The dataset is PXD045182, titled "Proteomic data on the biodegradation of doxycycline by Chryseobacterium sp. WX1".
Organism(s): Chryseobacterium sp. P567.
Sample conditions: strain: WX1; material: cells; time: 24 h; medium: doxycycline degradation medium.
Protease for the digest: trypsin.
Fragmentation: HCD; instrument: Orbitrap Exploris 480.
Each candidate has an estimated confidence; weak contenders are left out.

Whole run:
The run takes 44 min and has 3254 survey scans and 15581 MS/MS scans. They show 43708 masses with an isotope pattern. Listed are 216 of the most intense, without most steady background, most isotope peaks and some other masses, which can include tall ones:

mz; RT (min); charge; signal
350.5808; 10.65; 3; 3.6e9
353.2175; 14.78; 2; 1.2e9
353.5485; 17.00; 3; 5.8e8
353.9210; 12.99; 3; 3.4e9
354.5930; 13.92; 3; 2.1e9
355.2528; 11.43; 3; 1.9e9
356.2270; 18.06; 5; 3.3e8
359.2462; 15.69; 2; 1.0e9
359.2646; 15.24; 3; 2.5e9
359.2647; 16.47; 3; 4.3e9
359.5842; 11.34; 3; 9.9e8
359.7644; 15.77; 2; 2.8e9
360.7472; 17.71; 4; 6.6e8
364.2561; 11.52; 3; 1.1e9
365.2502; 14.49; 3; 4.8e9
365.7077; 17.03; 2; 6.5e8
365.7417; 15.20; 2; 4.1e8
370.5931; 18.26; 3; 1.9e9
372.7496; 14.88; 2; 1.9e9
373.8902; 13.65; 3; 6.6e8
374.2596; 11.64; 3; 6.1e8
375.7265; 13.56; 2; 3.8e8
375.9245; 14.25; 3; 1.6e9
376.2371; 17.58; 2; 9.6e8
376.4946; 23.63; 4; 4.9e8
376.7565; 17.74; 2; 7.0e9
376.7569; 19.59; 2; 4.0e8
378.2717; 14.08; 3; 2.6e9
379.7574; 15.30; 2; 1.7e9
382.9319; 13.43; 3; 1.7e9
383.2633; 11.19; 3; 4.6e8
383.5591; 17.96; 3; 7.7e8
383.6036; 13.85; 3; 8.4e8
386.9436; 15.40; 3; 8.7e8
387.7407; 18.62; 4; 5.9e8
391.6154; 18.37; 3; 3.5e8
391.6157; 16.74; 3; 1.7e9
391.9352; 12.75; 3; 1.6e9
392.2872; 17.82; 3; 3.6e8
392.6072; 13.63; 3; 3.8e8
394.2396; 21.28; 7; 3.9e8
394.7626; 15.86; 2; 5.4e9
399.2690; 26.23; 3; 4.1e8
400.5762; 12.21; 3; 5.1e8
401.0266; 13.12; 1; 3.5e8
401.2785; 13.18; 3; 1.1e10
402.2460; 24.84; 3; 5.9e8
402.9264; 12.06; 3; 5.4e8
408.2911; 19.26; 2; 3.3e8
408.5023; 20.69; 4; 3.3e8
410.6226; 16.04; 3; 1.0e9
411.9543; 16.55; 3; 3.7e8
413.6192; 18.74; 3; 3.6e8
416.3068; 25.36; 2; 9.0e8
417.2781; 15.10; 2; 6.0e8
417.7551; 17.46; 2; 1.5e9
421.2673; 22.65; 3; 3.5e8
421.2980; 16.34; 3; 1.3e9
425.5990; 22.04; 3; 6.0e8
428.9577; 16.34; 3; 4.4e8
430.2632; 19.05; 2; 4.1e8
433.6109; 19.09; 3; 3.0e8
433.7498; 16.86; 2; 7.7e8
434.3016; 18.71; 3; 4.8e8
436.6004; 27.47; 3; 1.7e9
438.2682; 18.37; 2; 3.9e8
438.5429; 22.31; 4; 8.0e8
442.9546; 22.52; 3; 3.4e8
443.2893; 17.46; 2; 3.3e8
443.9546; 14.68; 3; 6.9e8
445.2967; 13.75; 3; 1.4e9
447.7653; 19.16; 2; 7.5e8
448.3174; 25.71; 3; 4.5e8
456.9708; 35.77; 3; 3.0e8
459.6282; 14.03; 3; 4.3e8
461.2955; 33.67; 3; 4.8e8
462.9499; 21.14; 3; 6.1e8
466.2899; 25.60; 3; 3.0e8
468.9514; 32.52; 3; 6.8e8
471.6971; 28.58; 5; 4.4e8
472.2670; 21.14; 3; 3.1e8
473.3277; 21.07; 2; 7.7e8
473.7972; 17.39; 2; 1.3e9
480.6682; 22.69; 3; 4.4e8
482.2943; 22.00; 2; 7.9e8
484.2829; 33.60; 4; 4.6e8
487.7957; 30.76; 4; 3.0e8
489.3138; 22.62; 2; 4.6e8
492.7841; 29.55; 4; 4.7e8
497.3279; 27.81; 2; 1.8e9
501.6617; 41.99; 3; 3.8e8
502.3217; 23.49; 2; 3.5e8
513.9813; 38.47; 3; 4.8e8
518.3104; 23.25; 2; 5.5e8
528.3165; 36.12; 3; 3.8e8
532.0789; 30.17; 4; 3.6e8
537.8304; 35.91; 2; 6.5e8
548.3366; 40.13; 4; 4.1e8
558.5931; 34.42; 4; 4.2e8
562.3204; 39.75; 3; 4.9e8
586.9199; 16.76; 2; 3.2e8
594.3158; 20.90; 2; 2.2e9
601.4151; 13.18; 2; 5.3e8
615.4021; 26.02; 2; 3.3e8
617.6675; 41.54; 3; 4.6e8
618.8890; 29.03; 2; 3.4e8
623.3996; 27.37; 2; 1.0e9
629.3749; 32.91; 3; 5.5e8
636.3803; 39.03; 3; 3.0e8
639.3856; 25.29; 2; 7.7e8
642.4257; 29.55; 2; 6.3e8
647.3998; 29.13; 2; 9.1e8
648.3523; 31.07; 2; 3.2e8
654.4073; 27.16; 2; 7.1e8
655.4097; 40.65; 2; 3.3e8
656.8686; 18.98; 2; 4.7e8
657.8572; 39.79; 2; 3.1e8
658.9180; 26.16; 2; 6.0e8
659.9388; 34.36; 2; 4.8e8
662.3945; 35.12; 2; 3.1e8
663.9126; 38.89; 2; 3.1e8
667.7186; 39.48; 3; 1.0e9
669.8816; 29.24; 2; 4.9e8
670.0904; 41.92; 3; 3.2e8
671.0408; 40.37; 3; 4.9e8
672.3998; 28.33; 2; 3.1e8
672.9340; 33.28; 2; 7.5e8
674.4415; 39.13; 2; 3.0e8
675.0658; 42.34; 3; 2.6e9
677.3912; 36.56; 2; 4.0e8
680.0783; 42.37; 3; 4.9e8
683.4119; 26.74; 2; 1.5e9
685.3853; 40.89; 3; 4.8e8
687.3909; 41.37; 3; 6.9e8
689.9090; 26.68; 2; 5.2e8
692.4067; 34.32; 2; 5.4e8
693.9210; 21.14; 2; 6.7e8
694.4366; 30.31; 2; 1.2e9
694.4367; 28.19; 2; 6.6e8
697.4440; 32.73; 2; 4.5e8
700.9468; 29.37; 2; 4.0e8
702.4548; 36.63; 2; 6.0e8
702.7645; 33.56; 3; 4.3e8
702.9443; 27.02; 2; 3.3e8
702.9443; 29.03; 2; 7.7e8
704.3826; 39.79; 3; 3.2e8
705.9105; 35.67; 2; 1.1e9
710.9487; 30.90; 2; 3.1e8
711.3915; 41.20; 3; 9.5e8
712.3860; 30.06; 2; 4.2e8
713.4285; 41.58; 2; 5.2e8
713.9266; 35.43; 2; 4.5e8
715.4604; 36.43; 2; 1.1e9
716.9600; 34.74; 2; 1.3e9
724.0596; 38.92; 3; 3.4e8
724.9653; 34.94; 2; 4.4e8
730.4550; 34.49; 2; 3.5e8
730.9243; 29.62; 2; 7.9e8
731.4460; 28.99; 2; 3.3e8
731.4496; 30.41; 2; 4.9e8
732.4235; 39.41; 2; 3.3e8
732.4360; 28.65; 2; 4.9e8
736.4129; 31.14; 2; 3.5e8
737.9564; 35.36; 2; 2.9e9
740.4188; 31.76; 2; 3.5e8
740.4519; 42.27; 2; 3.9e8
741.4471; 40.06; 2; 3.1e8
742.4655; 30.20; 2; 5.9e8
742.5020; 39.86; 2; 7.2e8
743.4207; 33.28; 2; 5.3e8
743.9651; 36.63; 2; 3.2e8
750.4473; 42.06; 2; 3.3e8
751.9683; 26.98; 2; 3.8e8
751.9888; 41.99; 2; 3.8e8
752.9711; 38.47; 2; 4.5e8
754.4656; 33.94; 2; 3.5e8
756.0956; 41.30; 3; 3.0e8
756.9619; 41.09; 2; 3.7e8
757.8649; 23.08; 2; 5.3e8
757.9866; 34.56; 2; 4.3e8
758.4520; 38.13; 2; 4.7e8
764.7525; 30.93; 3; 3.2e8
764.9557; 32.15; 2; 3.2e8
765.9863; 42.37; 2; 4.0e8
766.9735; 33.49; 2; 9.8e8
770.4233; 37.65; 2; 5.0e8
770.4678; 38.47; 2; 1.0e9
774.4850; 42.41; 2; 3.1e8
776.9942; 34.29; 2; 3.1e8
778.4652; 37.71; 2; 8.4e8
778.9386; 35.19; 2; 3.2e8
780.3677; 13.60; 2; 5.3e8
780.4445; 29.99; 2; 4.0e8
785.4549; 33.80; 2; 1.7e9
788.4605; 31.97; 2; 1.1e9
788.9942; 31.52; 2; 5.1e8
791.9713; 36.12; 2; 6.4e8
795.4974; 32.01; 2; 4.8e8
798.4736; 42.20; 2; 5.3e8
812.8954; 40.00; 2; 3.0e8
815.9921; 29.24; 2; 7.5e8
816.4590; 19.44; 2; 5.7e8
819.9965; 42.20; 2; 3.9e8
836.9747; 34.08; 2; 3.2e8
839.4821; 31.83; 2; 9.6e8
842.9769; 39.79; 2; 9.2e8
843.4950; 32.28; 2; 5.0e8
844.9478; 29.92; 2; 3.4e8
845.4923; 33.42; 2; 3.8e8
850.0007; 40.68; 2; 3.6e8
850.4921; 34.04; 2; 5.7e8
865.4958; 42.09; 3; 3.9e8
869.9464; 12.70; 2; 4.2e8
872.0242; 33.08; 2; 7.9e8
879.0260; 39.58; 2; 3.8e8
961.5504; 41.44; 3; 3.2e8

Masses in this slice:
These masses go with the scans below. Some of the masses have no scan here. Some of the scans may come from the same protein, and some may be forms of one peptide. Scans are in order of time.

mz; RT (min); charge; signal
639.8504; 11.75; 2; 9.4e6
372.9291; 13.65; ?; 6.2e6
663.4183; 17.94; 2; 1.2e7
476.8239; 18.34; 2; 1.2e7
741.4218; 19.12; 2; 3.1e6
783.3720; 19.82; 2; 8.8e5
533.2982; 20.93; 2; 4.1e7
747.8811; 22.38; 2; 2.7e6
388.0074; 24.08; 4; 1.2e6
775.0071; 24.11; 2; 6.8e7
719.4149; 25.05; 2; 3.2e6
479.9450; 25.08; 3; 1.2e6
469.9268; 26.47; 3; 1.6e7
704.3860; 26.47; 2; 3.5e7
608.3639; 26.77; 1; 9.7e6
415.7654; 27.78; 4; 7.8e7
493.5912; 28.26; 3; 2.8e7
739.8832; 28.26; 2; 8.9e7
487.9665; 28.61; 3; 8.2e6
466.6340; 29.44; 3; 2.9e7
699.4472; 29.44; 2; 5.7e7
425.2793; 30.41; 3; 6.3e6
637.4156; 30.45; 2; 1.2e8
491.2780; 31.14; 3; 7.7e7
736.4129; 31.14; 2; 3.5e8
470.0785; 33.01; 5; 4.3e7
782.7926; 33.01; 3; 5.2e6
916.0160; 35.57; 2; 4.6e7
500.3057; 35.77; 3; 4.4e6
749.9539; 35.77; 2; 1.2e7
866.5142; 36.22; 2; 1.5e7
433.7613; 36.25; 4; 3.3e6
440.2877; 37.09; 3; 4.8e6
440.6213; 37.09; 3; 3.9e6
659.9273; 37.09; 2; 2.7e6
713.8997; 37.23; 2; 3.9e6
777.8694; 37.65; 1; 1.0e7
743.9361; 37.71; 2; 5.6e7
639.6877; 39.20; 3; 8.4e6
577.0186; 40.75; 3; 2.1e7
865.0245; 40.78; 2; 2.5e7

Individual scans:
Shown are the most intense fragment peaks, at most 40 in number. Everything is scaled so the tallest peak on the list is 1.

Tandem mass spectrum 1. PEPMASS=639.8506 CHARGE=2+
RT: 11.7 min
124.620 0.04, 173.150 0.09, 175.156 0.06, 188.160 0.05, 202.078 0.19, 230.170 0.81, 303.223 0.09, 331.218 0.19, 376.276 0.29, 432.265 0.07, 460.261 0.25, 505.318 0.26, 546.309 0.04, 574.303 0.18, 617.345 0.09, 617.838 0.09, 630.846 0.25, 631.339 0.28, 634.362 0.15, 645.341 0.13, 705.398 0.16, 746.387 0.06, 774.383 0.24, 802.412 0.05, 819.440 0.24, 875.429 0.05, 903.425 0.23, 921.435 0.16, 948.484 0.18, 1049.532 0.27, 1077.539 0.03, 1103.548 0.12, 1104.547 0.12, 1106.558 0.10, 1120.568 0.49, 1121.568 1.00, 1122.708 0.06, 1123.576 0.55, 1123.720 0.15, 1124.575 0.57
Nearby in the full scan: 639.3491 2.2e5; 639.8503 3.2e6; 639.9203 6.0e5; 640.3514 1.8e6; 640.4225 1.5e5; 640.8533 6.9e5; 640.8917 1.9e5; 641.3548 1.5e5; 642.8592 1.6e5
Proposed sequence: (tmt)-TENAEEK(tmt)
Posterior probability: 99%
Could also be: none
Fragment annotation: tag ion at 230.170, y_1 at 376.276, precursor-NH3^2 at 631.339, y_2 at 505.318, precursor-H2O^2 at 630.846, b_2 at 460.261, b_5 at 774.383, y_5 at 819.440, b_6 at 903.425, b_1 at 331.218, y_6 at 948.484, b_3 at 574.303, y_4 at 705.398, y_3 at 634.362, b_4 at 645.341, a_1 at 303.223, a_4 at 617.345, a_2 at 432.265, a_5 at 746.387, y_5-NH3 at 802.412, a_6 at 875.429, a_3 at 546.309

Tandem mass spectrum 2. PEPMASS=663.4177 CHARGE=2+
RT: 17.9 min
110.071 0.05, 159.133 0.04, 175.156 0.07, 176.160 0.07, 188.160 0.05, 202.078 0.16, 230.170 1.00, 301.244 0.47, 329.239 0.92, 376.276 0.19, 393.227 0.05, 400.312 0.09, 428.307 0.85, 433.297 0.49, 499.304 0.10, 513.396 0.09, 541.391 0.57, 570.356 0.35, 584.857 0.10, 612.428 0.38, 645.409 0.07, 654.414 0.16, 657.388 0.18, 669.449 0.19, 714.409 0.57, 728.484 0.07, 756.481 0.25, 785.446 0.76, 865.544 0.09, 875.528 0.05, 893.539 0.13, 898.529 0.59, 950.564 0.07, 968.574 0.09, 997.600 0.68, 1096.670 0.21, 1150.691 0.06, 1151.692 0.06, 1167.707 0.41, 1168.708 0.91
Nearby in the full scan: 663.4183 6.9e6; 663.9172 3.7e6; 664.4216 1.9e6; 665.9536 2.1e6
Proposed sequence: (tmt)-VVIAGSHGK(tmt)
Posterior probability: 99%
Could also be: none
Fragment annotation: tag ion at 230.170, b_1 at 329.239, b_2 at 428.307, y_6 at 785.446, y_8 at 997.600, y_7 at 898.529, b_3 at 541.391, y_5 at 714.409, y_2 at 433.297, a_1 at 301.244, b_4 at 612.428, y_3 at 570.356, b_6 at 756.481, y_1 at 376.276, b_5 at 669.449, y_4 at 657.388, precursor-H2O^2 at 654.414, b_7 at 893.539, y_8^2 at 499.304, a_7 at 865.544, a_2 at 400.312, a_3 at 513.396, b_8 at 950.564, a_6 at 728.484, y_6^2 at 393.227, b_7-H2O at 875.528, imm. H at 110.071

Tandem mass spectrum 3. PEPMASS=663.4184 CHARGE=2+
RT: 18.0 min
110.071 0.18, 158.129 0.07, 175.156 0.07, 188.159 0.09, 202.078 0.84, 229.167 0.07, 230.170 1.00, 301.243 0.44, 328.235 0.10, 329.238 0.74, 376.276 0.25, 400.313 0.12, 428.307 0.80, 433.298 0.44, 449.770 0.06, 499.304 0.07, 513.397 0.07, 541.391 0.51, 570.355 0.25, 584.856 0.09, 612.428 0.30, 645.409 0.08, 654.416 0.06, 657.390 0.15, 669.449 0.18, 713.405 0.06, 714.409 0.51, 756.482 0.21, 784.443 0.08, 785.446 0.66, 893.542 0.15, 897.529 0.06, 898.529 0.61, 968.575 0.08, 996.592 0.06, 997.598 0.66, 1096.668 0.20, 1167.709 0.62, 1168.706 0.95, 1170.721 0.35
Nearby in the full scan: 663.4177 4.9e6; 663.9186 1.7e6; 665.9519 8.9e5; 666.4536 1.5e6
The same precursor as scan 2 and at about the same time. Recurring here: that scan's y_2, y_3, y_4, y_5, y_6, y_7, y_8 and y_8^2.
Proposed sequence: (tmt)-VVIAGSHGK(tmt)
Posterior probability: 99%
Could also be: none
Fragment annotation: tag ion at 230.170, b_2 at 428.307, b_1 at 329.238, y_8 at 997.598, y_6 at 785.446, y_7 at 898.529, b_3 at 541.391, y_5 at 714.409, a_1 at 301.243, y_2 at 433.298, b_4 at 612.428, y_1 at 376.276, y_3 at 570.355, b_6 at 756.482, b_5 at 669.449, imm. H at 110.071, y_4 at 657.390, b_7 at 893.542, a_2 at 400.313, y_8^2 at 499.304, a_3 at 513.397, y_7^2 at 449.770, precursor-H2O^2 at 654.416

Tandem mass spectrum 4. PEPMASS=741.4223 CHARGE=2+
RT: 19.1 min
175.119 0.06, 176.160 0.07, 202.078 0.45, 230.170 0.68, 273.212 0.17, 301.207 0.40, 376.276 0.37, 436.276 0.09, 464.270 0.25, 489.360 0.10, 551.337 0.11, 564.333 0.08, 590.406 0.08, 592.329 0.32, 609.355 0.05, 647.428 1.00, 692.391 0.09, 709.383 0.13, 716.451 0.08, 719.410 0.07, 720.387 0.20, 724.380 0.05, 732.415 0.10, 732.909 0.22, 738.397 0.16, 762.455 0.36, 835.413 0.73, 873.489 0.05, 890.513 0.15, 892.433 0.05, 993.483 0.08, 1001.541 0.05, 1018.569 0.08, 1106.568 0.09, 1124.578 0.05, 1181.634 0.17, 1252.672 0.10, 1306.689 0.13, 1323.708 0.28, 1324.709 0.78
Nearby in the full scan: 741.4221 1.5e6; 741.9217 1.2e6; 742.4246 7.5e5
Proposed sequence: (tmt)-AYQQN(deam)GTIK(tmt)
Posterior probability: 50%
Could also be: (tmt)-AYQQN(deam)GTLK(tmt) (confidence 50%)
Fragment annotation under the best match: y_4 at 647.428, b_5 at 835.413, tag ion at 230.170, b_1 at 301.207, y_1 at 376.276, y_5 at 762.455, b_3 at 592.329, b_2 at 464.270, precursor-NH3^2 at 732.909, b_4 at 720.387, a_1 at 273.212, y_8 at 1181.634, y_6 at 890.513, y_2 at 489.360, precursor-H2O^2 at 732.415, a_2 at 436.276, b_8 at 1106.568, a_4 at 692.391, y_7 at 1018.569, b_7 at 993.483, y_3 at 590.406, a_3 at 564.333, y_6-NH3 at 873.489, b_6 at 892.433, y_7-NH3 at 1001.541

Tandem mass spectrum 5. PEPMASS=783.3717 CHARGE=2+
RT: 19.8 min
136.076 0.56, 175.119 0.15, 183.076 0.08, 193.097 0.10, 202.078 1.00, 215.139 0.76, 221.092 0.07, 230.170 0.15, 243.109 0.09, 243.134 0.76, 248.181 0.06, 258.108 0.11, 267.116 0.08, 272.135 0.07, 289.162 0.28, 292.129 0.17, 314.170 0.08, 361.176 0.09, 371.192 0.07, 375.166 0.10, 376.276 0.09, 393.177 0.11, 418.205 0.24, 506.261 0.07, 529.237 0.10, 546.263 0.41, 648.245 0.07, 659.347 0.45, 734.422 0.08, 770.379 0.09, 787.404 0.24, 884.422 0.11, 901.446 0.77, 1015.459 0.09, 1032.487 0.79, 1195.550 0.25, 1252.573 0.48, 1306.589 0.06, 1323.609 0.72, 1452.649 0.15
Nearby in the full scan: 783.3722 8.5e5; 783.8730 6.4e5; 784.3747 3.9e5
Proposed sequence: IEAGYMNQIQENR
Posterior probability: 99%
Could also be: none
Fragment annotation: y_8 at 1032.487, y_7 at 901.446, b_2 at 243.134, a_2 at 215.139, y_11 at 1323.609, imm. Y at 136.076, y_10 at 1252.573, y_5 at 659.347, y_4 at 546.263, y_2 at 289.162, y_9 at 1195.550, y_6 at 787.404, y_3 at 418.205, internal AGY at 292.129, y_1 at 175.119, y_12 at 1452.649, internal QE at 258.108, y_7-NH3 at 884.422, internal GY-CO at 193.097, y_4-NH3 at 529.237, internal NQ at 243.109, y_6-NH3 at 770.379, y_8-NH3 at 1015.459, b_3 at 314.170, b_4 at 371.192, y_2-NH3 at 272.135, internal GY at 221.092, y_11-NH3 at 1306.589

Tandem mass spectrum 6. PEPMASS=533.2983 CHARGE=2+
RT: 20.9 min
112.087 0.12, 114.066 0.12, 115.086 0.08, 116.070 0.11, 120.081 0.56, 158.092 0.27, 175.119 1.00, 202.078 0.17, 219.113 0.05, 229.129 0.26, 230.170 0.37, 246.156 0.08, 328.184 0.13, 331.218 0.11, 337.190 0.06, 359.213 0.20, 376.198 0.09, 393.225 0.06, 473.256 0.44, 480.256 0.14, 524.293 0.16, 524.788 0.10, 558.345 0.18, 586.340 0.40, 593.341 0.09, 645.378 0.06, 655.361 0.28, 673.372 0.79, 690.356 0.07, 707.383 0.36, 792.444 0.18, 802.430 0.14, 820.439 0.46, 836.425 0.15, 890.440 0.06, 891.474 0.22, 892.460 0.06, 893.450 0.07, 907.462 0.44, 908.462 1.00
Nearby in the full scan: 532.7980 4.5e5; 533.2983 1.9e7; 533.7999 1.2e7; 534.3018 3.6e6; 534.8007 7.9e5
Proposed sequence: (tmt)-ENISFAR
Posterior probability: 95%
Could also be: none
Fragment annotation: y_1 at 175.119, b_4 at 673.372, imm. F at 120.081, b_5 at 820.439, b_2 at 473.256, b_3 at 586.340, tag ion at 230.170, y_6 at 707.383, b_4-H2O at 655.361, y_1-NH3 at 158.092, y_2-NH3 at 229.129, b_6 at 891.474, b_1 at 359.213, a_3 at 558.345, a_5 at 792.444, precursor-H2O^2 at 524.293, b_5-H2O at 802.430, y_4 at 480.256, imm. R-NH3 at 112.087, a_1 at 331.218, precursor-NH3^2 at 524.788, y_5 at 593.341, y_3-NH3 at 376.198, y_2 at 246.156, y_6-NH3 at 690.356, a_4 at 645.378, y_3 at 393.225, internal FA at 219.113

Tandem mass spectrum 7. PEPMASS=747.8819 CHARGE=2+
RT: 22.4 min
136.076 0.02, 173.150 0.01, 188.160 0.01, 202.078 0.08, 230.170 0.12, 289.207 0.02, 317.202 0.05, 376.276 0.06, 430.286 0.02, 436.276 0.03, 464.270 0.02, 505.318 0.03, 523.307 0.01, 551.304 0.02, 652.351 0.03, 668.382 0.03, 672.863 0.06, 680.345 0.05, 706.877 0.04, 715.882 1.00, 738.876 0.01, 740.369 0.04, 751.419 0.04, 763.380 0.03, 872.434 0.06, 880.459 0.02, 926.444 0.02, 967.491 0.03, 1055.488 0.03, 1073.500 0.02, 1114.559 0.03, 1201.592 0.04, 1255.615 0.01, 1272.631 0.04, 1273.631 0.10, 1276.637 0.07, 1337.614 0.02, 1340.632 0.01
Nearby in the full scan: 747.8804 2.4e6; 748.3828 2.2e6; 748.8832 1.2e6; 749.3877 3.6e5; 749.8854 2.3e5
Proposed sequence: (tmt)-SFSEM(ox)YEK(tmt)
Posterior probability: 99%
Could also be: none
Fragment annotation: precursor-CH4SO^2 at 715.882, tag ion at 230.170, y_1 at 376.276, b_1 at 317.202, b_4 at 680.345, y_4-CH4SO at 751.419, b_7-CH4SO at 1055.488, a_4 at 652.351, y_7-CH4SO at 1114.559, y_6-CH4SO at 967.491, y_3 at 668.382, b_5-CH4SO at 763.380, y_2 at 505.318, a_2 at 436.276, b_2 at 464.270, b_3 at 551.304, a_1 at 289.207, y_5-H2O at 926.444, y_5-CH4SO at 880.459, imm. Y at 136.076, precursor-H2O^2 at 738.876, a_3 at 523.307

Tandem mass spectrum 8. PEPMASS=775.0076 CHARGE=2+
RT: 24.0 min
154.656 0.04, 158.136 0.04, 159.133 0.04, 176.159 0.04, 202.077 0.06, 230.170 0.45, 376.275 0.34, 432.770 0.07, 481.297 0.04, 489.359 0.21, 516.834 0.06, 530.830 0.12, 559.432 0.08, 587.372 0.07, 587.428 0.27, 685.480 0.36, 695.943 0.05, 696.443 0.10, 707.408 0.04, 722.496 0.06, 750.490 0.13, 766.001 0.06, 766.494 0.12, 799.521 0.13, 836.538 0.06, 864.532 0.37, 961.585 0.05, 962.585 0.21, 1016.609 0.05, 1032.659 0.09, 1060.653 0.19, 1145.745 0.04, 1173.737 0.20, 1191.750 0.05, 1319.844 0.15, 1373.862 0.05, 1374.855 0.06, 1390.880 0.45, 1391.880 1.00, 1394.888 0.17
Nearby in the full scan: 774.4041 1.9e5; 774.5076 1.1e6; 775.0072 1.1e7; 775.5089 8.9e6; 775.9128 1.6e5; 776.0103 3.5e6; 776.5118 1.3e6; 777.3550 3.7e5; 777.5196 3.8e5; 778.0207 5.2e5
Proposed sequence: (tmt)-K(tmt)YNPVLK(tmt)
Posterior probability: 90%
Could also be: none
Fragment annotation: tag ion at 230.170, b_3 at 864.532, y_4 at 685.480, y_1 at 376.275, b_1 at 587.428, y_6 at 962.585, y_2 at 489.359, b_6 at 1173.737, b_5 at 1060.653, y_5 at 799.521, b_2 at 750.490, b_5^2 at 530.830, precursor-NH3^2 at 766.494, a_5 at 1032.659, a_1 at 559.432, b_6^2 at 587.372, precursor-H2O^2 at 766.001, a_3 at 836.538, a_2 at 722.496, b_4 at 961.585, b_4^2 at 481.297, a_6 at 1145.745

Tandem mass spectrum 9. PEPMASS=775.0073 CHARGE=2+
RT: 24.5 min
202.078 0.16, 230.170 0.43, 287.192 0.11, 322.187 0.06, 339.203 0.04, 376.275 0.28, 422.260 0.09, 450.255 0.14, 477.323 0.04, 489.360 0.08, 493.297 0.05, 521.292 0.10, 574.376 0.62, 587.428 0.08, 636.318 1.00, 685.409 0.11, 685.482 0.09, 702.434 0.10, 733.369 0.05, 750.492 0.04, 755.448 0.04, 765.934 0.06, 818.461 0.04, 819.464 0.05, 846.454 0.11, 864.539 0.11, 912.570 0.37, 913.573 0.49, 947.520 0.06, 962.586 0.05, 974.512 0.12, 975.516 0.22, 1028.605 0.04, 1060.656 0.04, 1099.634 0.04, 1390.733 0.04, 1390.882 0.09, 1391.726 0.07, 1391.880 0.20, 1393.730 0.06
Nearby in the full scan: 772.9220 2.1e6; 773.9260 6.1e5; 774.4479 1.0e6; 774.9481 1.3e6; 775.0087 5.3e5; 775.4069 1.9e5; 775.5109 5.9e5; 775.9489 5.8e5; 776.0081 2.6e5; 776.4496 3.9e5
Same precursor as scan 8. Shared peaks include that scan's b_1, b_2, b_3, b_5, y_1, y_2, y_4 and y_6.
Proposed sequence: (tmt)-K(tmt)YNPVLK(tmt)
Posterior probability: 60%
Could also be: none
Fragment annotation: tag ion at 230.170, y_1 at 376.275, b_3 at 864.539, y_4 at 685.482, y_2 at 489.360, b_1 at 587.428, y_6 at 962.586, b_5 at 1060.656, b_2 at 750.492

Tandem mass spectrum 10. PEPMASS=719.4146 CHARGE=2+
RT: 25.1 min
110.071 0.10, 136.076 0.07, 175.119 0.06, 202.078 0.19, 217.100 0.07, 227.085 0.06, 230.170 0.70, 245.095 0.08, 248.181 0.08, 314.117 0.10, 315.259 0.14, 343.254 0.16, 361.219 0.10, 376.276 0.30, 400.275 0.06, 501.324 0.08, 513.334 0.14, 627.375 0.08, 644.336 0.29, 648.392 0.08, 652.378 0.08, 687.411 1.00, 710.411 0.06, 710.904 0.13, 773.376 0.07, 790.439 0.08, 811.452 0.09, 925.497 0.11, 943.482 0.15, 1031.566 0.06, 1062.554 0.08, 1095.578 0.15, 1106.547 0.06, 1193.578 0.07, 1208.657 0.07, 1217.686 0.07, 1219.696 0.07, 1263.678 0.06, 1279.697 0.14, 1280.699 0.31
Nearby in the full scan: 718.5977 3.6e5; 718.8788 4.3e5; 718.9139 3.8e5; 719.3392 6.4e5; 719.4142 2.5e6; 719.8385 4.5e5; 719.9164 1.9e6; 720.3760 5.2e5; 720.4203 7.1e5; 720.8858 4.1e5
Proposed sequence: (tmt)-LGTFYNHK(tmt)
Posterior probability: 99%
Could also be: none
Fragment annotation: tag ion at 230.170, y_1 at 376.276, b_1 at 343.254, y_7 at 1095.578, y_2 at 513.334, a_1 at 315.259, precursor-NH3^2 at 710.904, b_6 at 925.497, imm. H at 110.071, b_5 at 811.452, y_4 at 790.439, y_3 at 627.375, b_3 at 501.324, b_7 at 1062.554, b_4 at 648.392, imm. Y at 136.076, b_2 at 400.275, precursor-H2O^2 at 710.411

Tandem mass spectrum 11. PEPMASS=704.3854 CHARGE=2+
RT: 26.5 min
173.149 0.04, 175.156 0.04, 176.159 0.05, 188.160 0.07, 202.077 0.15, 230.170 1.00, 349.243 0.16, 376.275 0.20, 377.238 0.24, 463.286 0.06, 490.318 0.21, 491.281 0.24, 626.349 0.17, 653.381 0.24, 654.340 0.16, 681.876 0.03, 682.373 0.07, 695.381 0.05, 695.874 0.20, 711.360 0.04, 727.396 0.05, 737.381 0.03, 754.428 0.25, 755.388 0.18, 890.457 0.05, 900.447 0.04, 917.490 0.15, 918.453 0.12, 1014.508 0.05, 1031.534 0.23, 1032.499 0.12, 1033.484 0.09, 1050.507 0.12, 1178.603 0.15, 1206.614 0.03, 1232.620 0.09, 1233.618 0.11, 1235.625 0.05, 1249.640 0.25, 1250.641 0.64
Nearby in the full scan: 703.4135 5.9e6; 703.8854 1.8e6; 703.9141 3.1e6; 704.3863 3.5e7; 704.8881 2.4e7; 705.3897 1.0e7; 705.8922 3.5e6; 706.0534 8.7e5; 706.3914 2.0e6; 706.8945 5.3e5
Proposed sequence: (tmt)-FNYTYNK(tmt)
Posterior probability: 99%
Could also be: none
Fragment annotation: tag ion at 230.170, y_4 at 754.428, b_1 at 377.238, b_2 at 491.281, y_3 at 653.381, y_6 at 1031.534, y_2 at 490.318, y_1 at 376.275, precursor-NH3^2 at 695.874, b_4 at 755.388, a_3 at 626.349, b_3 at 654.340, a_1 at 349.243, y_5 at 917.490, b_6 at 1032.499, b_5 at 918.453, a_2 at 463.286, a_5 at 890.457, precursor-H2O^2 at 695.381, a_4 at 727.396, b_5-H2O at 900.447, b_4-H2O at 737.381

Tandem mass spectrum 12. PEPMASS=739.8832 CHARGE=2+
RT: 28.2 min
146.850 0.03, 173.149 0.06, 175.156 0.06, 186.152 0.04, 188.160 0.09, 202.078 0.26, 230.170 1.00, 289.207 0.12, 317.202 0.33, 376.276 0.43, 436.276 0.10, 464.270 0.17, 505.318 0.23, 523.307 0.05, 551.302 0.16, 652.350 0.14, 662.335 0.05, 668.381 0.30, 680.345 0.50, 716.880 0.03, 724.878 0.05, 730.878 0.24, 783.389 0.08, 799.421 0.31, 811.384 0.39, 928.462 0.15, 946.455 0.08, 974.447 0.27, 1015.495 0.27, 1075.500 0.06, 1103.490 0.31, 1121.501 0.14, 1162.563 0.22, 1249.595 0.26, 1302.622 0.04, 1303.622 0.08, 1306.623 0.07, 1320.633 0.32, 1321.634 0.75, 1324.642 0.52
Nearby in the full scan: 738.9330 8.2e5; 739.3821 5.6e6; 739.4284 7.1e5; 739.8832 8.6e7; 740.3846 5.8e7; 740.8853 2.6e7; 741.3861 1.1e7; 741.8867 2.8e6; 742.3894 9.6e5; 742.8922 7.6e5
Compared with scan 7, this peptide measures about 16.00 Da lighter. Shared peaks include scan 7's b_1, b_2, b_3, b_4, y_1, y_2 and y_3.
Proposed sequence: (tmt)-SFSEMYEK(tmt)
Posterior probability: 99%
Could also be: none
Fragment annotation: tag ion at 230.170, b_4 at 680.345, y_1 at 376.276, b_5 at 811.384, b_1 at 317.202, y_4 at 799.421, b_7 at 1103.490, y_3 at 668.381, y_6 at 1015.495, b_6 at 974.447, precursor-H2O^2 at 730.878, y_2 at 505.318, y_7 at 1162.563, b_2 at 464.270, b_3 at 551.302, y_5 at 928.462, a_4 at 652.350, a_1 at 289.207, a_2 at 436.276, a_6 at 946.455, a_5 at 783.389, a_7 at 1075.500, a_3 at 523.307, b_4-H2O at 662.335

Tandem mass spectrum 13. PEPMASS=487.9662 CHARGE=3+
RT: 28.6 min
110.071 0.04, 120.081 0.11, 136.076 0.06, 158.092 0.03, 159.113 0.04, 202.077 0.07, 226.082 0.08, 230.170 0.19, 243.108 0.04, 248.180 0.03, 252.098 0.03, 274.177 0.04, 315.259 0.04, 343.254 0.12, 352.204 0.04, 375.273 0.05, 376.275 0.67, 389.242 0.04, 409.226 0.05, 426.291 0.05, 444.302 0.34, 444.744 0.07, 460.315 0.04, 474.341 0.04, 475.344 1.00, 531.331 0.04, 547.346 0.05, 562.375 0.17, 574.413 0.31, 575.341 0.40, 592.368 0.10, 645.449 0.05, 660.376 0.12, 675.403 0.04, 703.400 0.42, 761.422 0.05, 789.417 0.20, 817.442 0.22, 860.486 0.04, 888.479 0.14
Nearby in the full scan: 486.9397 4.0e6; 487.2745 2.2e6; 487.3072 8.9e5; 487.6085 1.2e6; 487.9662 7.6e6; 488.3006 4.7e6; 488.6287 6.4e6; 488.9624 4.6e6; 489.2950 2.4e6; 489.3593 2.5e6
Proposed sequence: (tmt)-ITMQNAVVK(tmt)
Posterior probability: 99%
Could also be: none
Fragment annotation: y_2 at 475.344, y_1 at 376.275, b_4 at 703.400, b_3 at 575.341, b_2 at 444.302, y_3 at 574.413, b_5 at 817.442, tag ion at 230.170, b_6 at 888.479, b_1 at 343.254, b_2-H2O at 426.291, y_4 at 645.449, a_3 at 547.346, internal QN at 243.108, a_4 at 675.403, a_1 at 315.259, a_6 at 860.486

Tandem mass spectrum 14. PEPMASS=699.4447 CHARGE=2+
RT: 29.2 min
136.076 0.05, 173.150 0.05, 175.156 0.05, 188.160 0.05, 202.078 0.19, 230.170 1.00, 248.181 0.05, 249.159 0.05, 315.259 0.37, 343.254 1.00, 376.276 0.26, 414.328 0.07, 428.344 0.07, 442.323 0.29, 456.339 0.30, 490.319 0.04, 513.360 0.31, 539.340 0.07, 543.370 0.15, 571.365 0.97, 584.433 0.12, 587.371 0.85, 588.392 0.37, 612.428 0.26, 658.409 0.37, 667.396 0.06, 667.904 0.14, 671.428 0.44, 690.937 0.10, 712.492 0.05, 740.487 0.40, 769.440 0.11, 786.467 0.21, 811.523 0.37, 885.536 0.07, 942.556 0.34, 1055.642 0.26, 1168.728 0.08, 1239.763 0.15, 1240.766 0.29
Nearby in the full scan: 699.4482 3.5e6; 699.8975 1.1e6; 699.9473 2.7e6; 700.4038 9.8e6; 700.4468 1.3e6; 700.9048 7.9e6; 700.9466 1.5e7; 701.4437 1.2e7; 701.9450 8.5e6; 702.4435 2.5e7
Proposed sequence: (tmt)-LIGVQAPNK(tmt)
Posterior probability: 99%
Could also be: none
Fragment annotation: tag ion at 230.170, b_1 at 343.254, y_3 at 587.371, b_5 at 740.487, a_1 at 315.259, y_4 at 658.409, b_6 at 811.523, y_7 at 942.556, b_3 at 513.360, b_2 at 456.339, y_8 at 1055.642, b_4 at 612.428, y_1 at 376.276, y_5 at 786.467, a_4 at 584.433, y_5-NH3 at 769.440, precursor-NH3^2 at 690.937, y_6 at 885.536, a_2 at 428.344, a_5 at 712.492, y_2 at 490.319

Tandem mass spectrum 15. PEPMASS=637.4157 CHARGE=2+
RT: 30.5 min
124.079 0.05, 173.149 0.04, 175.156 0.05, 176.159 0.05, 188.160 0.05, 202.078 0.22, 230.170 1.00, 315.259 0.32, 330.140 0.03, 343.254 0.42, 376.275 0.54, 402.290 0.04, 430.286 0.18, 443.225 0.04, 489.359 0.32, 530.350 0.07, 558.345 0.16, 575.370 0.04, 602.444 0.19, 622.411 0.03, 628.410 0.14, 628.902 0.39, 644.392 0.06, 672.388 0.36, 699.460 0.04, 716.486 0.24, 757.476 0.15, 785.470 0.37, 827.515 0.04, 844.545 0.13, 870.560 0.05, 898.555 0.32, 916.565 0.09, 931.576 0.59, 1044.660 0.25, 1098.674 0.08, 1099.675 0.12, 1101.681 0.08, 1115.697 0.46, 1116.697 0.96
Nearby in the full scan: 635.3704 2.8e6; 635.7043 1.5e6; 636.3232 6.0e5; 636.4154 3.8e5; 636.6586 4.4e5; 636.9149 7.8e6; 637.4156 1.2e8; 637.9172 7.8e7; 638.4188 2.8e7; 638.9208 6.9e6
Proposed sequence: (tmt)-LSQNLLK(tmt)
Posterior probability: 90%
Could also be: none
Fragment annotation: tag ion at 230.170, y_6 at 931.576, y_1 at 376.275, b_1 at 343.254, precursor-NH3^2 at 628.902, b_5 at 785.470, b_4 at 672.388, y_2 at 489.359, b_6 at 898.555, a_1 at 315.259, y_4 at 716.486, y_3 at 602.444, b_2 at 430.286, b_3 at 558.345, a_5 at 757.476, precursor-H2O^2 at 628.410, y_5 at 844.545, a_3 at 530.350, a_4 at 644.392, a_6 at 870.560, a_2 at 402.290, y_5-NH3 at 827.515, internal SQNL at 443.225, y_4-NH3 at 699.460, internal SQN at 330.140

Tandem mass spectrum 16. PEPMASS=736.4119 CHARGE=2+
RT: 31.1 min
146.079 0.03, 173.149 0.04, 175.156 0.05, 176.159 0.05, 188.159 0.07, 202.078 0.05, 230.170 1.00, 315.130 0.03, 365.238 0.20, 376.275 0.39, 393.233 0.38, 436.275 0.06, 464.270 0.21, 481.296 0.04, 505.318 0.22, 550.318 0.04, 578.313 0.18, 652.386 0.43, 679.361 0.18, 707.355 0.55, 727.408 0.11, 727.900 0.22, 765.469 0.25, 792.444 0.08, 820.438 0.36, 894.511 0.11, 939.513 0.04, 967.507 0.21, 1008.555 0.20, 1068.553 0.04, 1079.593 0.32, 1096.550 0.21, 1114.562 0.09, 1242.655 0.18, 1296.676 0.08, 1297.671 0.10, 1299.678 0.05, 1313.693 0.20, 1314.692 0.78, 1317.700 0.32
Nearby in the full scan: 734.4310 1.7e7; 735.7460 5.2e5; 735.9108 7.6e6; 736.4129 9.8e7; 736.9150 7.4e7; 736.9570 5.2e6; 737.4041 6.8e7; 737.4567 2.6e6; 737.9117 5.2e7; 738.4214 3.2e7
Proposed sequence: (tmt)-YANEIFEK(tmt)
Posterior probability: 99%
Could also be: none
Fragment annotation: tag ion at 230.170, b_4 at 707.355, y_3 at 652.386, y_1 at 376.275, b_1 at 393.233, b_5 at 820.438, y_7 at 1079.593, y_4 at 765.469, y_2 at 505.318, precursor-NH3^2 at 727.900, b_2 at 464.270, b_7 at 1096.550, b_6 at 967.507, a_1 at 365.238, y_6 at 1008.555, b_3 at 578.313, a_4 at 679.361, y_5 at 894.511, precursor-H2O^2 at 727.408, a_5 at 792.444, a_2 at 436.275, a_6 at 939.513, a_3 at 550.318, a_7 at 1068.553, internal ANE at 315.130

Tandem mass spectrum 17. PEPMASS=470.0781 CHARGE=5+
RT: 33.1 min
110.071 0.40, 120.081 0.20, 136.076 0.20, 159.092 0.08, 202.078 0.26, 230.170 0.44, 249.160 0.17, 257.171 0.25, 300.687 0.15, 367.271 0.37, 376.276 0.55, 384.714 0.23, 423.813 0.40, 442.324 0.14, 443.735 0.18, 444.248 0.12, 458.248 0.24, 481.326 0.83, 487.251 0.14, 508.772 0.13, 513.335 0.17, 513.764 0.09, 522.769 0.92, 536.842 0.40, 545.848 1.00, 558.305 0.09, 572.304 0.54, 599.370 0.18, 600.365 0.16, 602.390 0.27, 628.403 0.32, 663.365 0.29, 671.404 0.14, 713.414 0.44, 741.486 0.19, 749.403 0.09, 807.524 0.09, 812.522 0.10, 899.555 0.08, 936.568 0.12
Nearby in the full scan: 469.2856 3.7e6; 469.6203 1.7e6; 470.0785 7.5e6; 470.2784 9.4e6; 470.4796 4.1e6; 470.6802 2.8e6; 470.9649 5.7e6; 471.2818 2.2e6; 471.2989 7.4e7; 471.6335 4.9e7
Proposed sequence: ASHDK(tmt)FEVLEDLK(tmt)K(tmt)
Posterior probability: 99%
Could also be: none
Fragment annotation: y_5^2 at 545.848, b_7^2 at 522.769, y_4^2 at 481.326, y_1 at 376.276, b_8^2 at 572.304, tag ion at 230.170, imm. H at 110.071, y_3^2 at 423.813, y_5-H2O^2 at 536.842, y_2^2 at 367.271, y_6^2 at 602.390, b_6^2 at 458.248, b_5^2 at 384.714, imm. F at 120.081, b_7-H2O^2 at 513.764, internal DK(tmt)FE at 749.403

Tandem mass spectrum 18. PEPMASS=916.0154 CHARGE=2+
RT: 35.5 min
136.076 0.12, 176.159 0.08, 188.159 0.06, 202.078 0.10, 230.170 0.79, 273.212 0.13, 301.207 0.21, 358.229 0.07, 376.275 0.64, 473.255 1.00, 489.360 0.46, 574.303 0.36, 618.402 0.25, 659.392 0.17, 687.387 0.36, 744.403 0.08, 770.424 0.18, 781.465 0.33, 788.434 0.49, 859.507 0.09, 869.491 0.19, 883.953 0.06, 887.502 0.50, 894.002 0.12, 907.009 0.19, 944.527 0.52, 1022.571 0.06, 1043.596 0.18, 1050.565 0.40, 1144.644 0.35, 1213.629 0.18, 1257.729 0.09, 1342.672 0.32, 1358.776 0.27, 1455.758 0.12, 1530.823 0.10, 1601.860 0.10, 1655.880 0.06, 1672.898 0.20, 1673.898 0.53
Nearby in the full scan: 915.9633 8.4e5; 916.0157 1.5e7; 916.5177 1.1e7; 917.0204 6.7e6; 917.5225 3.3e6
Proposed sequence: (tmt)-AGDTITVYYEIK(tmt)
Posterior probability: 99%
Could also be: none
Fragment annotation: b_3 at 473.255, tag ion at 230.170, y_1 at 376.275, y_5 at 944.527, b_7 at 887.502, b_6 at 788.434, y_2 at 489.360, b_8 at 1050.565, b_5 at 687.387, b_4 at 574.303, y_7 at 1144.644, y_4 at 781.465, b_10 at 1342.672, y_9 at 1358.776, y_3 at 618.402, b_1 at 301.207, b_7-H2O at 869.491, precursor-H2O^2 at 907.009, y_6 at 1043.596, b_9 at 1213.629, b_6-H2O at 770.424, a_5 at 659.392, a_1 at 273.212, b_11 at 1455.758, imm. Y at 136.076, y_11 at 1530.823, y_8 at 1257.729, a_7 at 859.507, b_2 at 358.229, a_8 at 1022.571

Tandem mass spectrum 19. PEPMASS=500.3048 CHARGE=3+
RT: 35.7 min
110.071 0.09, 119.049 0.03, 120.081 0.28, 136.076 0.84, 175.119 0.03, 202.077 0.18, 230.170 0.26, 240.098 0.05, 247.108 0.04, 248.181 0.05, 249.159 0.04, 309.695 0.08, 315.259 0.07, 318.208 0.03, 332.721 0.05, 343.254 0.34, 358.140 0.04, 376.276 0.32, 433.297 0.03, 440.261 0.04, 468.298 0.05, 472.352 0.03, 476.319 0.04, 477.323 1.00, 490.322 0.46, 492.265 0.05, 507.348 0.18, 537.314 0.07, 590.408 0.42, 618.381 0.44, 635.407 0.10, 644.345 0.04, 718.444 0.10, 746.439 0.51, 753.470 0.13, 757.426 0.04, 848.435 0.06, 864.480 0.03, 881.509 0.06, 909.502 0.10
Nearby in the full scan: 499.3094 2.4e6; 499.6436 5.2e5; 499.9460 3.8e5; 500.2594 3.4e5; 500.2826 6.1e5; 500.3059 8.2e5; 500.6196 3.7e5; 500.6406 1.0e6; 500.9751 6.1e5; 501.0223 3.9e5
Proposed sequence: (tmt)-IFQQYITK(tmt)
Posterior probability: 99%
Could also be: none
Fragment annotation: y_2 at 477.323, imm. Y at 136.076, b_4 at 746.439, b_2 at 490.322, b_3 at 618.381, y_3 at 590.408, b_1 at 343.254, y_1 at 376.276, imm. F at 120.081, tag ion at 230.170, y_4 at 753.470, b_5 at 909.502, a_4 at 718.444, a_1 at 315.259, a_5 at 881.509

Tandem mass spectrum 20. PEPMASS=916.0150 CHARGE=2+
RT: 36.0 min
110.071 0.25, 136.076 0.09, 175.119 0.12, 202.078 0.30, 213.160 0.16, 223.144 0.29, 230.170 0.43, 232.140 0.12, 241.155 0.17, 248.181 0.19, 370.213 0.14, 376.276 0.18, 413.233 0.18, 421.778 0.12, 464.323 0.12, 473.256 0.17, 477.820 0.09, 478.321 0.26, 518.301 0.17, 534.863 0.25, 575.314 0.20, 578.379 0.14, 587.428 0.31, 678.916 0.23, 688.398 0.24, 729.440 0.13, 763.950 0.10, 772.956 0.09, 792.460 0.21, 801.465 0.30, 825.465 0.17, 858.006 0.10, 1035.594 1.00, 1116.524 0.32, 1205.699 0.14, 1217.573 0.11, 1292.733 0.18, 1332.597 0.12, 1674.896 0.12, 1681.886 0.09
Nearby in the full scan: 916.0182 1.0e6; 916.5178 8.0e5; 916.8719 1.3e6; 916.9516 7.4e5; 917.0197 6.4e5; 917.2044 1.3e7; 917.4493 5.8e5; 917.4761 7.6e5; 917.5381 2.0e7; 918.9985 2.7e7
Proposed sequence: (tmt)-AGDTITVYYEIK(tmt)
Posterior probability: 60%
Could also be: none
Fragment annotation: tag ion at 230.170, y_1 at 376.276, b_3 at 473.256, imm. Y at 136.076

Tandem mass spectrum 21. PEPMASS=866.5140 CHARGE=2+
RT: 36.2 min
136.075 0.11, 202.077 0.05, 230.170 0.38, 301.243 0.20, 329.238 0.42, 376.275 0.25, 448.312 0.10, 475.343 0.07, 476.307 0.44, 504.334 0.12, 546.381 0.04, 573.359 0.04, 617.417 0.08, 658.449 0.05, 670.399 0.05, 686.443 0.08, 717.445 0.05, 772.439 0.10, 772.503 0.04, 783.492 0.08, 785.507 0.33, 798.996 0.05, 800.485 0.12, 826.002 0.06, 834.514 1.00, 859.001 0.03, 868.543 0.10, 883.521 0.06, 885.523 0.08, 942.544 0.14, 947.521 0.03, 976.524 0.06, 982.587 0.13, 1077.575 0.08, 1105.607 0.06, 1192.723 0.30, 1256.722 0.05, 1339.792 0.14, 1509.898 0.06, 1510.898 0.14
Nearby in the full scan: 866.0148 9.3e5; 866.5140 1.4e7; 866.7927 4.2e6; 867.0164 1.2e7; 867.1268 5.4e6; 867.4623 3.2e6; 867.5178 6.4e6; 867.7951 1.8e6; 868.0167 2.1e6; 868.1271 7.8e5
Proposed sequence: (tmt)-VFPINM(ox)PALQK(tmt)
Posterior probability: 99%
Could also be: none
Fragment annotation: precursor-CH4SO^2 at 834.514, b_2 at 476.307, b_1 at 329.238, tag ion at 230.170, y_5 at 785.507, y_9-CH4SO at 1192.723, y_1 at 376.275, a_1 at 301.243, y_10-CH4SO at 1339.792, y_7-CH4SO at 982.587, y_2 at 504.334, b_5 at 800.485, y_6-CH4SO at 868.543, a_2 at 448.312, b_4 at 686.443, y_3 at 617.417, b_6-CH4SO at 883.521, y_9 at 1256.722, a_4 at 658.449, b_3 at 573.359, b_6 at 947.521

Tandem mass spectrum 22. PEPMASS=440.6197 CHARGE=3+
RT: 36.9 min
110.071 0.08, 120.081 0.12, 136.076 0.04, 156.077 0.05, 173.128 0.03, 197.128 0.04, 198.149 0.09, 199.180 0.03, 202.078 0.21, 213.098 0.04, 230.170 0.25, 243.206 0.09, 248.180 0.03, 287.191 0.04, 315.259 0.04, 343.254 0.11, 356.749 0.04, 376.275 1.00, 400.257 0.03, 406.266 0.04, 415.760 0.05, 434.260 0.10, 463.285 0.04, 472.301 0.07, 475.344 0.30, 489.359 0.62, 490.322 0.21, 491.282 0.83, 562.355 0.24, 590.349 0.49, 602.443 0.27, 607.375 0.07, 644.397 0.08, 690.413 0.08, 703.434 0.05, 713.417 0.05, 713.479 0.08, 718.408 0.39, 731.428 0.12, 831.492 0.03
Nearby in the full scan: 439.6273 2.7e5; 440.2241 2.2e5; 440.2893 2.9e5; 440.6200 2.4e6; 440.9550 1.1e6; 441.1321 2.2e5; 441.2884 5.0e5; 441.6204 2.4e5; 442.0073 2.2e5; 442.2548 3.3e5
Proposed sequence: (tmt)-LFPGSIVK(tmt) with an M+1 precursor
Posterior probability: 90%
Could also be: none
Fragment annotation: y_1 at 376.275, y_2 at 475.344, tag ion at 230.170, b_2 at 490.322, imm. F at 120.081, b_5 at 731.428, b_1 at 343.254, b_4 at 644.397, b_5-H2O at 713.417, a_5 at 703.434, y_6-H2O^2 at 406.266, a_1 at 315.259

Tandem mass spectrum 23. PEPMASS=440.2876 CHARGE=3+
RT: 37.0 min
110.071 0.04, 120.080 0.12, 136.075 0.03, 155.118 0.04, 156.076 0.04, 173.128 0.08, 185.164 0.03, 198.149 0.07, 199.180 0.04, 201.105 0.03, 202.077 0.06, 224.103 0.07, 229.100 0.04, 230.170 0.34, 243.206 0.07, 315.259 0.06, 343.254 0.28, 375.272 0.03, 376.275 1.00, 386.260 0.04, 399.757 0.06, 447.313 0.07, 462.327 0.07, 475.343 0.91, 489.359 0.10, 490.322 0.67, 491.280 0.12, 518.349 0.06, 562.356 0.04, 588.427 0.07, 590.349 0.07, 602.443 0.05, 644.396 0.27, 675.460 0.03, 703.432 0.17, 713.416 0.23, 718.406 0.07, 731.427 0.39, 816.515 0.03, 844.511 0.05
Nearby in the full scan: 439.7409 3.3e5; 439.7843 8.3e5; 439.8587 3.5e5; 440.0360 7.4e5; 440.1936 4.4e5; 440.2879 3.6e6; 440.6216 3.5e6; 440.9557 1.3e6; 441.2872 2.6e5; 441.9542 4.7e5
Proposed sequence: (tmt)-LFPGSIVK(tmt)
Posterior probability: 95%
Could also be: none
Fragment annotation: y_1 at 376.275, y_2 at 475.343, b_2 at 490.322, b_5 at 731.427, tag ion at 230.170, b_1 at 343.254, b_4 at 644.396, b_5-H2O at 713.416, a_5 at 703.432, imm. F at 120.080, a_2 at 462.327, y_3 at 588.427, a_1 at 315.259, b_6 at 844.511, y_4 at 675.460, a_6 at 816.515

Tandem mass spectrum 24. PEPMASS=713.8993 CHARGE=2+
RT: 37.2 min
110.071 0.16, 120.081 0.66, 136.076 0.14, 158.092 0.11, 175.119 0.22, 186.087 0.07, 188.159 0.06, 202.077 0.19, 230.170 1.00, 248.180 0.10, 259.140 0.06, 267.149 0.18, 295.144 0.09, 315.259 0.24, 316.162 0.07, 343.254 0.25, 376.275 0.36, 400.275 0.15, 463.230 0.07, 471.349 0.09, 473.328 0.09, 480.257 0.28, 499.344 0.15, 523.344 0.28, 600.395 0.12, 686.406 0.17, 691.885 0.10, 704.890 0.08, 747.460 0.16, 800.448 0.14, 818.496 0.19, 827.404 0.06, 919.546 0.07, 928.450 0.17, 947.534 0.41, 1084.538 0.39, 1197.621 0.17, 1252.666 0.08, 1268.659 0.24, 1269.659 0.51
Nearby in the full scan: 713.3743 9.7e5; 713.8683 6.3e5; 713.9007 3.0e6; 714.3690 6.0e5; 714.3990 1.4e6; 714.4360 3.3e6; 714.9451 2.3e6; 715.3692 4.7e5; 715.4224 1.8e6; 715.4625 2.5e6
Proposed sequence: (tmt)-LGVTFAEFGTR
Posterior probability: 99%
Could also be: none
Fragment annotation: tag ion at 230.170, imm. F at 120.081, b_7 at 947.534, y_10 at 1084.538, y_4 at 480.257, b_1 at 343.254, a_1 at 315.259, y_1 at 175.119, b_6 at 818.496, y_8 at 928.450, b_5 at 747.460, b_2 at 400.275, b_3 at 499.344, b_4 at 600.395, y_1-NH3 at 158.092, a_3 at 471.349, precursor-H2O^2 at 704.890, b_10 at 1252.666, y_4-NH3 at 463.230, y_3-NH3 at 316.162, a_7 at 919.546, y_7 at 827.404, y_2-NH3 at 259.140

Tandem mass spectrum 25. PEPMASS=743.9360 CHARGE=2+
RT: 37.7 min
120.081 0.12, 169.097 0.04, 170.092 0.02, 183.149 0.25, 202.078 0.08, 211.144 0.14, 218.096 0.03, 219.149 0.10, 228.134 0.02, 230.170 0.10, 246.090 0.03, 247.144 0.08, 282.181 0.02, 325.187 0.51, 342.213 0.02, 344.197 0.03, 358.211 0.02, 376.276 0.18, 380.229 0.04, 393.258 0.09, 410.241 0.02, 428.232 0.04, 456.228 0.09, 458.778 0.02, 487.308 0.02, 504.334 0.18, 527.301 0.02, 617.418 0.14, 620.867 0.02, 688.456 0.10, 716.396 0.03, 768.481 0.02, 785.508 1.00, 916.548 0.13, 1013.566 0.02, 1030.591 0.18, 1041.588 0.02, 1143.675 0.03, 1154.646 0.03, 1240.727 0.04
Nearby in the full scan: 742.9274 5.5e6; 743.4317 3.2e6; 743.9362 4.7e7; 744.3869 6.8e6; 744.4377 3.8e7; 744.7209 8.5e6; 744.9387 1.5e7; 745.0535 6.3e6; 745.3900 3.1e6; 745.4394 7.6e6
Compared with scan 21, the neutral mass is about 245.16 Da lighter. Shared peaks include that scan's y_1, y_2, y_3 and y_5.
Proposed sequence: VFPINMPALQK(tmt)
Posterior probability: 99%
Could also be: none
Fragment annotation: y_5 at 785.508, internal PIN at 325.187, internal PI-CO at 183.149, y_7 at 1030.591, y_2 at 504.334, y_1 at 376.276, internal PI at 211.144, y_3 at 617.418, y_6 at 916.548, imm. F at 120.081, tag ion at 230.170, a_2 at 219.149, y_4 at 688.456, internal PINM at 456.228, y_5^2 at 393.258, b_2 at 247.144, y_9 at 1240.727, internal PA at 169.097, b_3 at 344.197, y_8 at 1143.675, internal NM at 246.090, internal NM-CO at 218.096, y_2-NH3 at 487.308, internal IN at 228.134, y_5-NH3 at 768.481, y_7-NH3 at 1013.566, internal PAL at 282.181, internal FPI at 358.211, y_9^2 at 620.867, internal PALQ at 410.241, y_6^2 at 458.778

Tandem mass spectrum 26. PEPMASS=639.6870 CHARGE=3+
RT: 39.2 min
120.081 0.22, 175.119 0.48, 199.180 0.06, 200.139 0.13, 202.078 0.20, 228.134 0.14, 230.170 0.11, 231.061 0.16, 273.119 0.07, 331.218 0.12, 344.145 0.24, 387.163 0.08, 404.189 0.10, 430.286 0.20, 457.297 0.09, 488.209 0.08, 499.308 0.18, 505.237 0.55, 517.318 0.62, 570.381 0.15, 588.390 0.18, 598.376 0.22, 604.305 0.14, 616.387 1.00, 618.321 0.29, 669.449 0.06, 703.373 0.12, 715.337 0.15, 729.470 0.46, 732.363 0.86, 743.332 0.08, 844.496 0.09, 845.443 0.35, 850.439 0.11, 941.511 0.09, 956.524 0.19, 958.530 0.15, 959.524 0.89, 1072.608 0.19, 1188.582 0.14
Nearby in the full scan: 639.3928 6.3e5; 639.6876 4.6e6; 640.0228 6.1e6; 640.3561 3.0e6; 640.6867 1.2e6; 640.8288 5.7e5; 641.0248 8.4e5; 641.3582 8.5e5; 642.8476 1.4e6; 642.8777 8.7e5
Proposed sequence: (tmt)-TVSVLN(deam)DLLNITNDR
Posterior probability: 99%
Could also be: none
Fragment annotation: b_4 at 616.387, b_7 at 959.524, y_6 at 732.363, b_3 at 517.318, y_4 at 505.237, y_1 at 175.119, b_5 at 729.470, y_7 at 845.443, y_5 at 618.321, internal LN(deam)D at 344.145, b_4-H2O at 598.376, b_2 at 430.286, b_8 at 1072.608, b_3-H2O at 499.308, a_4 at 588.390, internal N(deam)D at 231.061, y_6-NH3 at 715.337, y_8 at 958.530, internal LN at 228.134, y_10 at 1188.582, internal LN-CO at 200.139, b_1 at 331.218, tag ion at 230.170, y_3 at 404.189, b_6 at 844.496, b_7-H2O at 941.511, y_4-NH3 at 488.209, y_3-NH3 at 387.163, y_2-NH3 at 273.119

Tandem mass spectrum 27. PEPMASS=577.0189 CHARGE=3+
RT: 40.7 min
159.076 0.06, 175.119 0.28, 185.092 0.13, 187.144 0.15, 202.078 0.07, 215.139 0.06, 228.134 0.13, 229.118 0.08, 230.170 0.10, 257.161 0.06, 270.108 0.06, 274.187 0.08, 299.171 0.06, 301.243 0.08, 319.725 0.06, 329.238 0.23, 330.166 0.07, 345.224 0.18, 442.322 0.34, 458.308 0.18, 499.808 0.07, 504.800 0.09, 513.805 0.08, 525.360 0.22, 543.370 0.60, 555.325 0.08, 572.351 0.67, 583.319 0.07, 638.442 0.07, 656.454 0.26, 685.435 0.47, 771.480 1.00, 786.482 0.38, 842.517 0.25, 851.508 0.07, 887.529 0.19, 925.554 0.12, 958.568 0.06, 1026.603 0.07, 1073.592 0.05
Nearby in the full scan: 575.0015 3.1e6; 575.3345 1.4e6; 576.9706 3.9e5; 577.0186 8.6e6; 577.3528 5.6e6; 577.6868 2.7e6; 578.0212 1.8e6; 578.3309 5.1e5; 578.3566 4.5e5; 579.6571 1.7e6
Proposed sequence: (tmt)-VITLDATTLNLAVR
Posterior probability: 99%
Could also be: none
Fragment annotation: b_5 at 771.480, y_5 at 572.351, b_3 at 543.370, y_6 at 685.435, y_7 at 786.482, b_2 at 442.322, y_1 at 175.119, b_4 at 656.454, b_6 at 842.517, b_1 at 329.238, b_3-H2O at 525.360, y_8 at 887.529, y_4 at 458.308, y_3 at 345.224, internal IT-CO at 187.144, internal LN at 228.134, b_7-H2O at 925.554, tag ion at 230.170, y_5-NH3 at 555.325, internal LD at 229.118, y_2 at 274.187, a_1 at 301.243, internal TLD at 330.166, b_8-H2O at 1026.603, b_4-H2O at 638.442, internal IT at 215.139, y_2-NH3 at 257.161, y_9 at 958.568, internal NLA at 299.171, y_10 at 1073.592

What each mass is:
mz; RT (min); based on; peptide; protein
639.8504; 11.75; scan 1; (tmt)-TENAEEK(tmt); htpG
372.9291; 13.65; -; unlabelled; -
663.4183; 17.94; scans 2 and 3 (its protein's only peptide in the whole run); (tmt)-VVIAGSHGK(tmt); Peptidoglycan synthetase (A0AAD1DXH0) (rests on one peptide)
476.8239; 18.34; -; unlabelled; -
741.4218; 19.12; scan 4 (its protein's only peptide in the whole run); (tmt)-AYQQN(deam)GTIK(tmt) (I or L uncertain); CusA/CzcA family heavy metal efflux RND transporter (A0AAD1DUI5) (rests on one peptide)
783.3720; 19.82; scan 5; IEAGYMNQIQENR; DUF2490 domain-containing protein (A0A411DIK2)
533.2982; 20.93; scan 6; (tmt)-ENISFAR; htpG
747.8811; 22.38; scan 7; (tmt)-SFSEM(ox)YEK(tmt); C-type cytochrome (A0A411DRN9)
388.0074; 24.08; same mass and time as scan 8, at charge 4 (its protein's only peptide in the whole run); (tmt)-K(tmt)YNPVLK(tmt); rpmG (rests on one peptide)
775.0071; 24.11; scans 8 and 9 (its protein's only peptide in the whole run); (tmt)-K(tmt)YNPVLK(tmt); rpmG (rests on one peptide)
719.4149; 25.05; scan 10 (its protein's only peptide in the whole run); (tmt)-LGTFYNHK(tmt); smpB (rests on one peptide)
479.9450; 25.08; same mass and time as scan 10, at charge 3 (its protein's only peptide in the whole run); (tmt)-LGTFYNHK(tmt); smpB (rests on one peptide)
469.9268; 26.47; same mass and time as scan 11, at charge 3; (tmt)-FNYTYNK(tmt); Lipocalin-like domain-containing protein (A0A411DHZ4)
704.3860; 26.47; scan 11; (tmt)-FNYTYNK(tmt); Lipocalin-like domain-containing protein (A0A411DHZ4)
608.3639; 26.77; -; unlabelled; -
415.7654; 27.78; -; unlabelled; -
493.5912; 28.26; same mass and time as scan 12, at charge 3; (tmt)-SFSEMYEK(tmt); C-type cytochrome (A0A411DRN9)
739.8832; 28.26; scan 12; (tmt)-SFSEMYEK(tmt); C-type cytochrome (A0A411DRN9)
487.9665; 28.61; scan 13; (tmt)-ITMQNAVVK(tmt); pncB
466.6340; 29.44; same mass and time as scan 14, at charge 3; (tmt)-LIGVQAPNK(tmt); pncB
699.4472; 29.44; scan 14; (tmt)-LIGVQAPNK(tmt); pncB
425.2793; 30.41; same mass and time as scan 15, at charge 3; (tmt)-LSQNLLK(tmt); htpG
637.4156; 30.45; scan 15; (tmt)-LSQNLLK(tmt); htpG
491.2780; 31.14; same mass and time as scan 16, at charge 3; (tmt)-YANEIFEK(tmt); C-type cytochrome (A0A411DRN9)
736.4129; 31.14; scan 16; (tmt)-YANEIFEK(tmt); C-type cytochrome (A0A411DRN9)
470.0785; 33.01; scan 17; ASHDK(tmt)FEVLEDLK(tmt)K(tmt); PA2169 family four-helix-bundle protein (A0A411DMF9)
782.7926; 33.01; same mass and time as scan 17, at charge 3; ASHDK(tmt)FEVLEDLK(tmt)K(tmt); PA2169 family four-helix-bundle protein (A0A411DMF9)
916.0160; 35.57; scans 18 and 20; (tmt)-AGDTITVYYEIK(tmt); rplS
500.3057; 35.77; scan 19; (tmt)-IFQQYITK(tmt); DUF2490 domain-containing protein (A0A411DIK2)
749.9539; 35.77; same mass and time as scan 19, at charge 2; (tmt)-IFQQYITK(tmt); DUF2490 domain-containing protein (A0A411DIK2)
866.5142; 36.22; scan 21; (tmt)-VFPINM(ox)PALQK(tmt); rplS
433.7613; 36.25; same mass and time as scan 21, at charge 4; (tmt)-VFPINM(ox)PALQK(tmt); rplS
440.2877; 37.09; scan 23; (tmt)-LFPGSIVK(tmt); a variant or close relative of pncB
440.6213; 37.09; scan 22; (tmt)-LFPGSIVK(tmt) with an M+1 precursor; a variant or close relative of pncB
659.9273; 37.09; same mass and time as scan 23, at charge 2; (tmt)-LFPGSIVK(tmt); a variant or close relative of pncB
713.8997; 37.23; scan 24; (tmt)-LGVTFAEFGTR; pncB
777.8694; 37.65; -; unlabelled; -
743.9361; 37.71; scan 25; VFPINMPALQK(tmt); rplS
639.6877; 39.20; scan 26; (tmt)-TVSVLN(deam)DLLNITNDR; PA2169 family four-helix-bundle protein (A0A411DMF9)
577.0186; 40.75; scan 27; (tmt)-VITLDATTLNLAVR; Lipocalin-like domain-containing protein (A0A411DHZ4)
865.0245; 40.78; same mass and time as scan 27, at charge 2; (tmt)-VITLDATTLNLAVR; Lipocalin-like domain-containing protein (A0A411DHZ4)

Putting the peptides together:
- Scans 1, 6 and 15: 3 peptides of Chaperone protein HtpG (htpG, A0A411DU22, Chryseobacterium indologenes). These scans cover residues 478-484, 588-594 and 607-613 of its 630 residues.
- Scans 5 and 19: 2 peptides of DUF2490 domain-containing protein (EU348_02985, A0A411DIK2, Chryseobacterium indologenes). These scans cover residues 105-112 and 195-207 of its 225 residues.
- Scans 7, 12 and 16: 2 peptides of C-type cytochrome (EU348_18220, A0A411DRN9, Chryseobacterium indologenes). These scans cover residues 93-100 and 197-204 of its 452 residues.
- Scans 11 and 27: 2 peptides of Lipocalin-like domain-containing protein (EU348_01905, A0A411DHZ4, Chryseobacterium indologenes). These scans cover residues 98-104 and 124-137 of its 158 residues.
- Scans 13, 14, 22, 23 and 24: 4 peptides of Nicotinate phosphoribosyltransferase (pncB, A0A411DNK0, Chryseobacterium indologenes) or of its close relatives.
- Scans 17 and 26: 2 peptides of PA2169 family four-helix-bundle protein (EU348_09860, A0A411DMF9, Chryseobacterium indologenes). These scans cover residues 6-20 and 137-150 of its 150 residues.
- Scans 18, 21 and 25: 2 peptides of Large ribosomal subunit protein bL19 (rplS, A0A1Z3VXZ7, Chryseobacterium indologenes). These scans cover residues 22-33 and 73-83 of its 118 residues. Scan 20 may belong here too.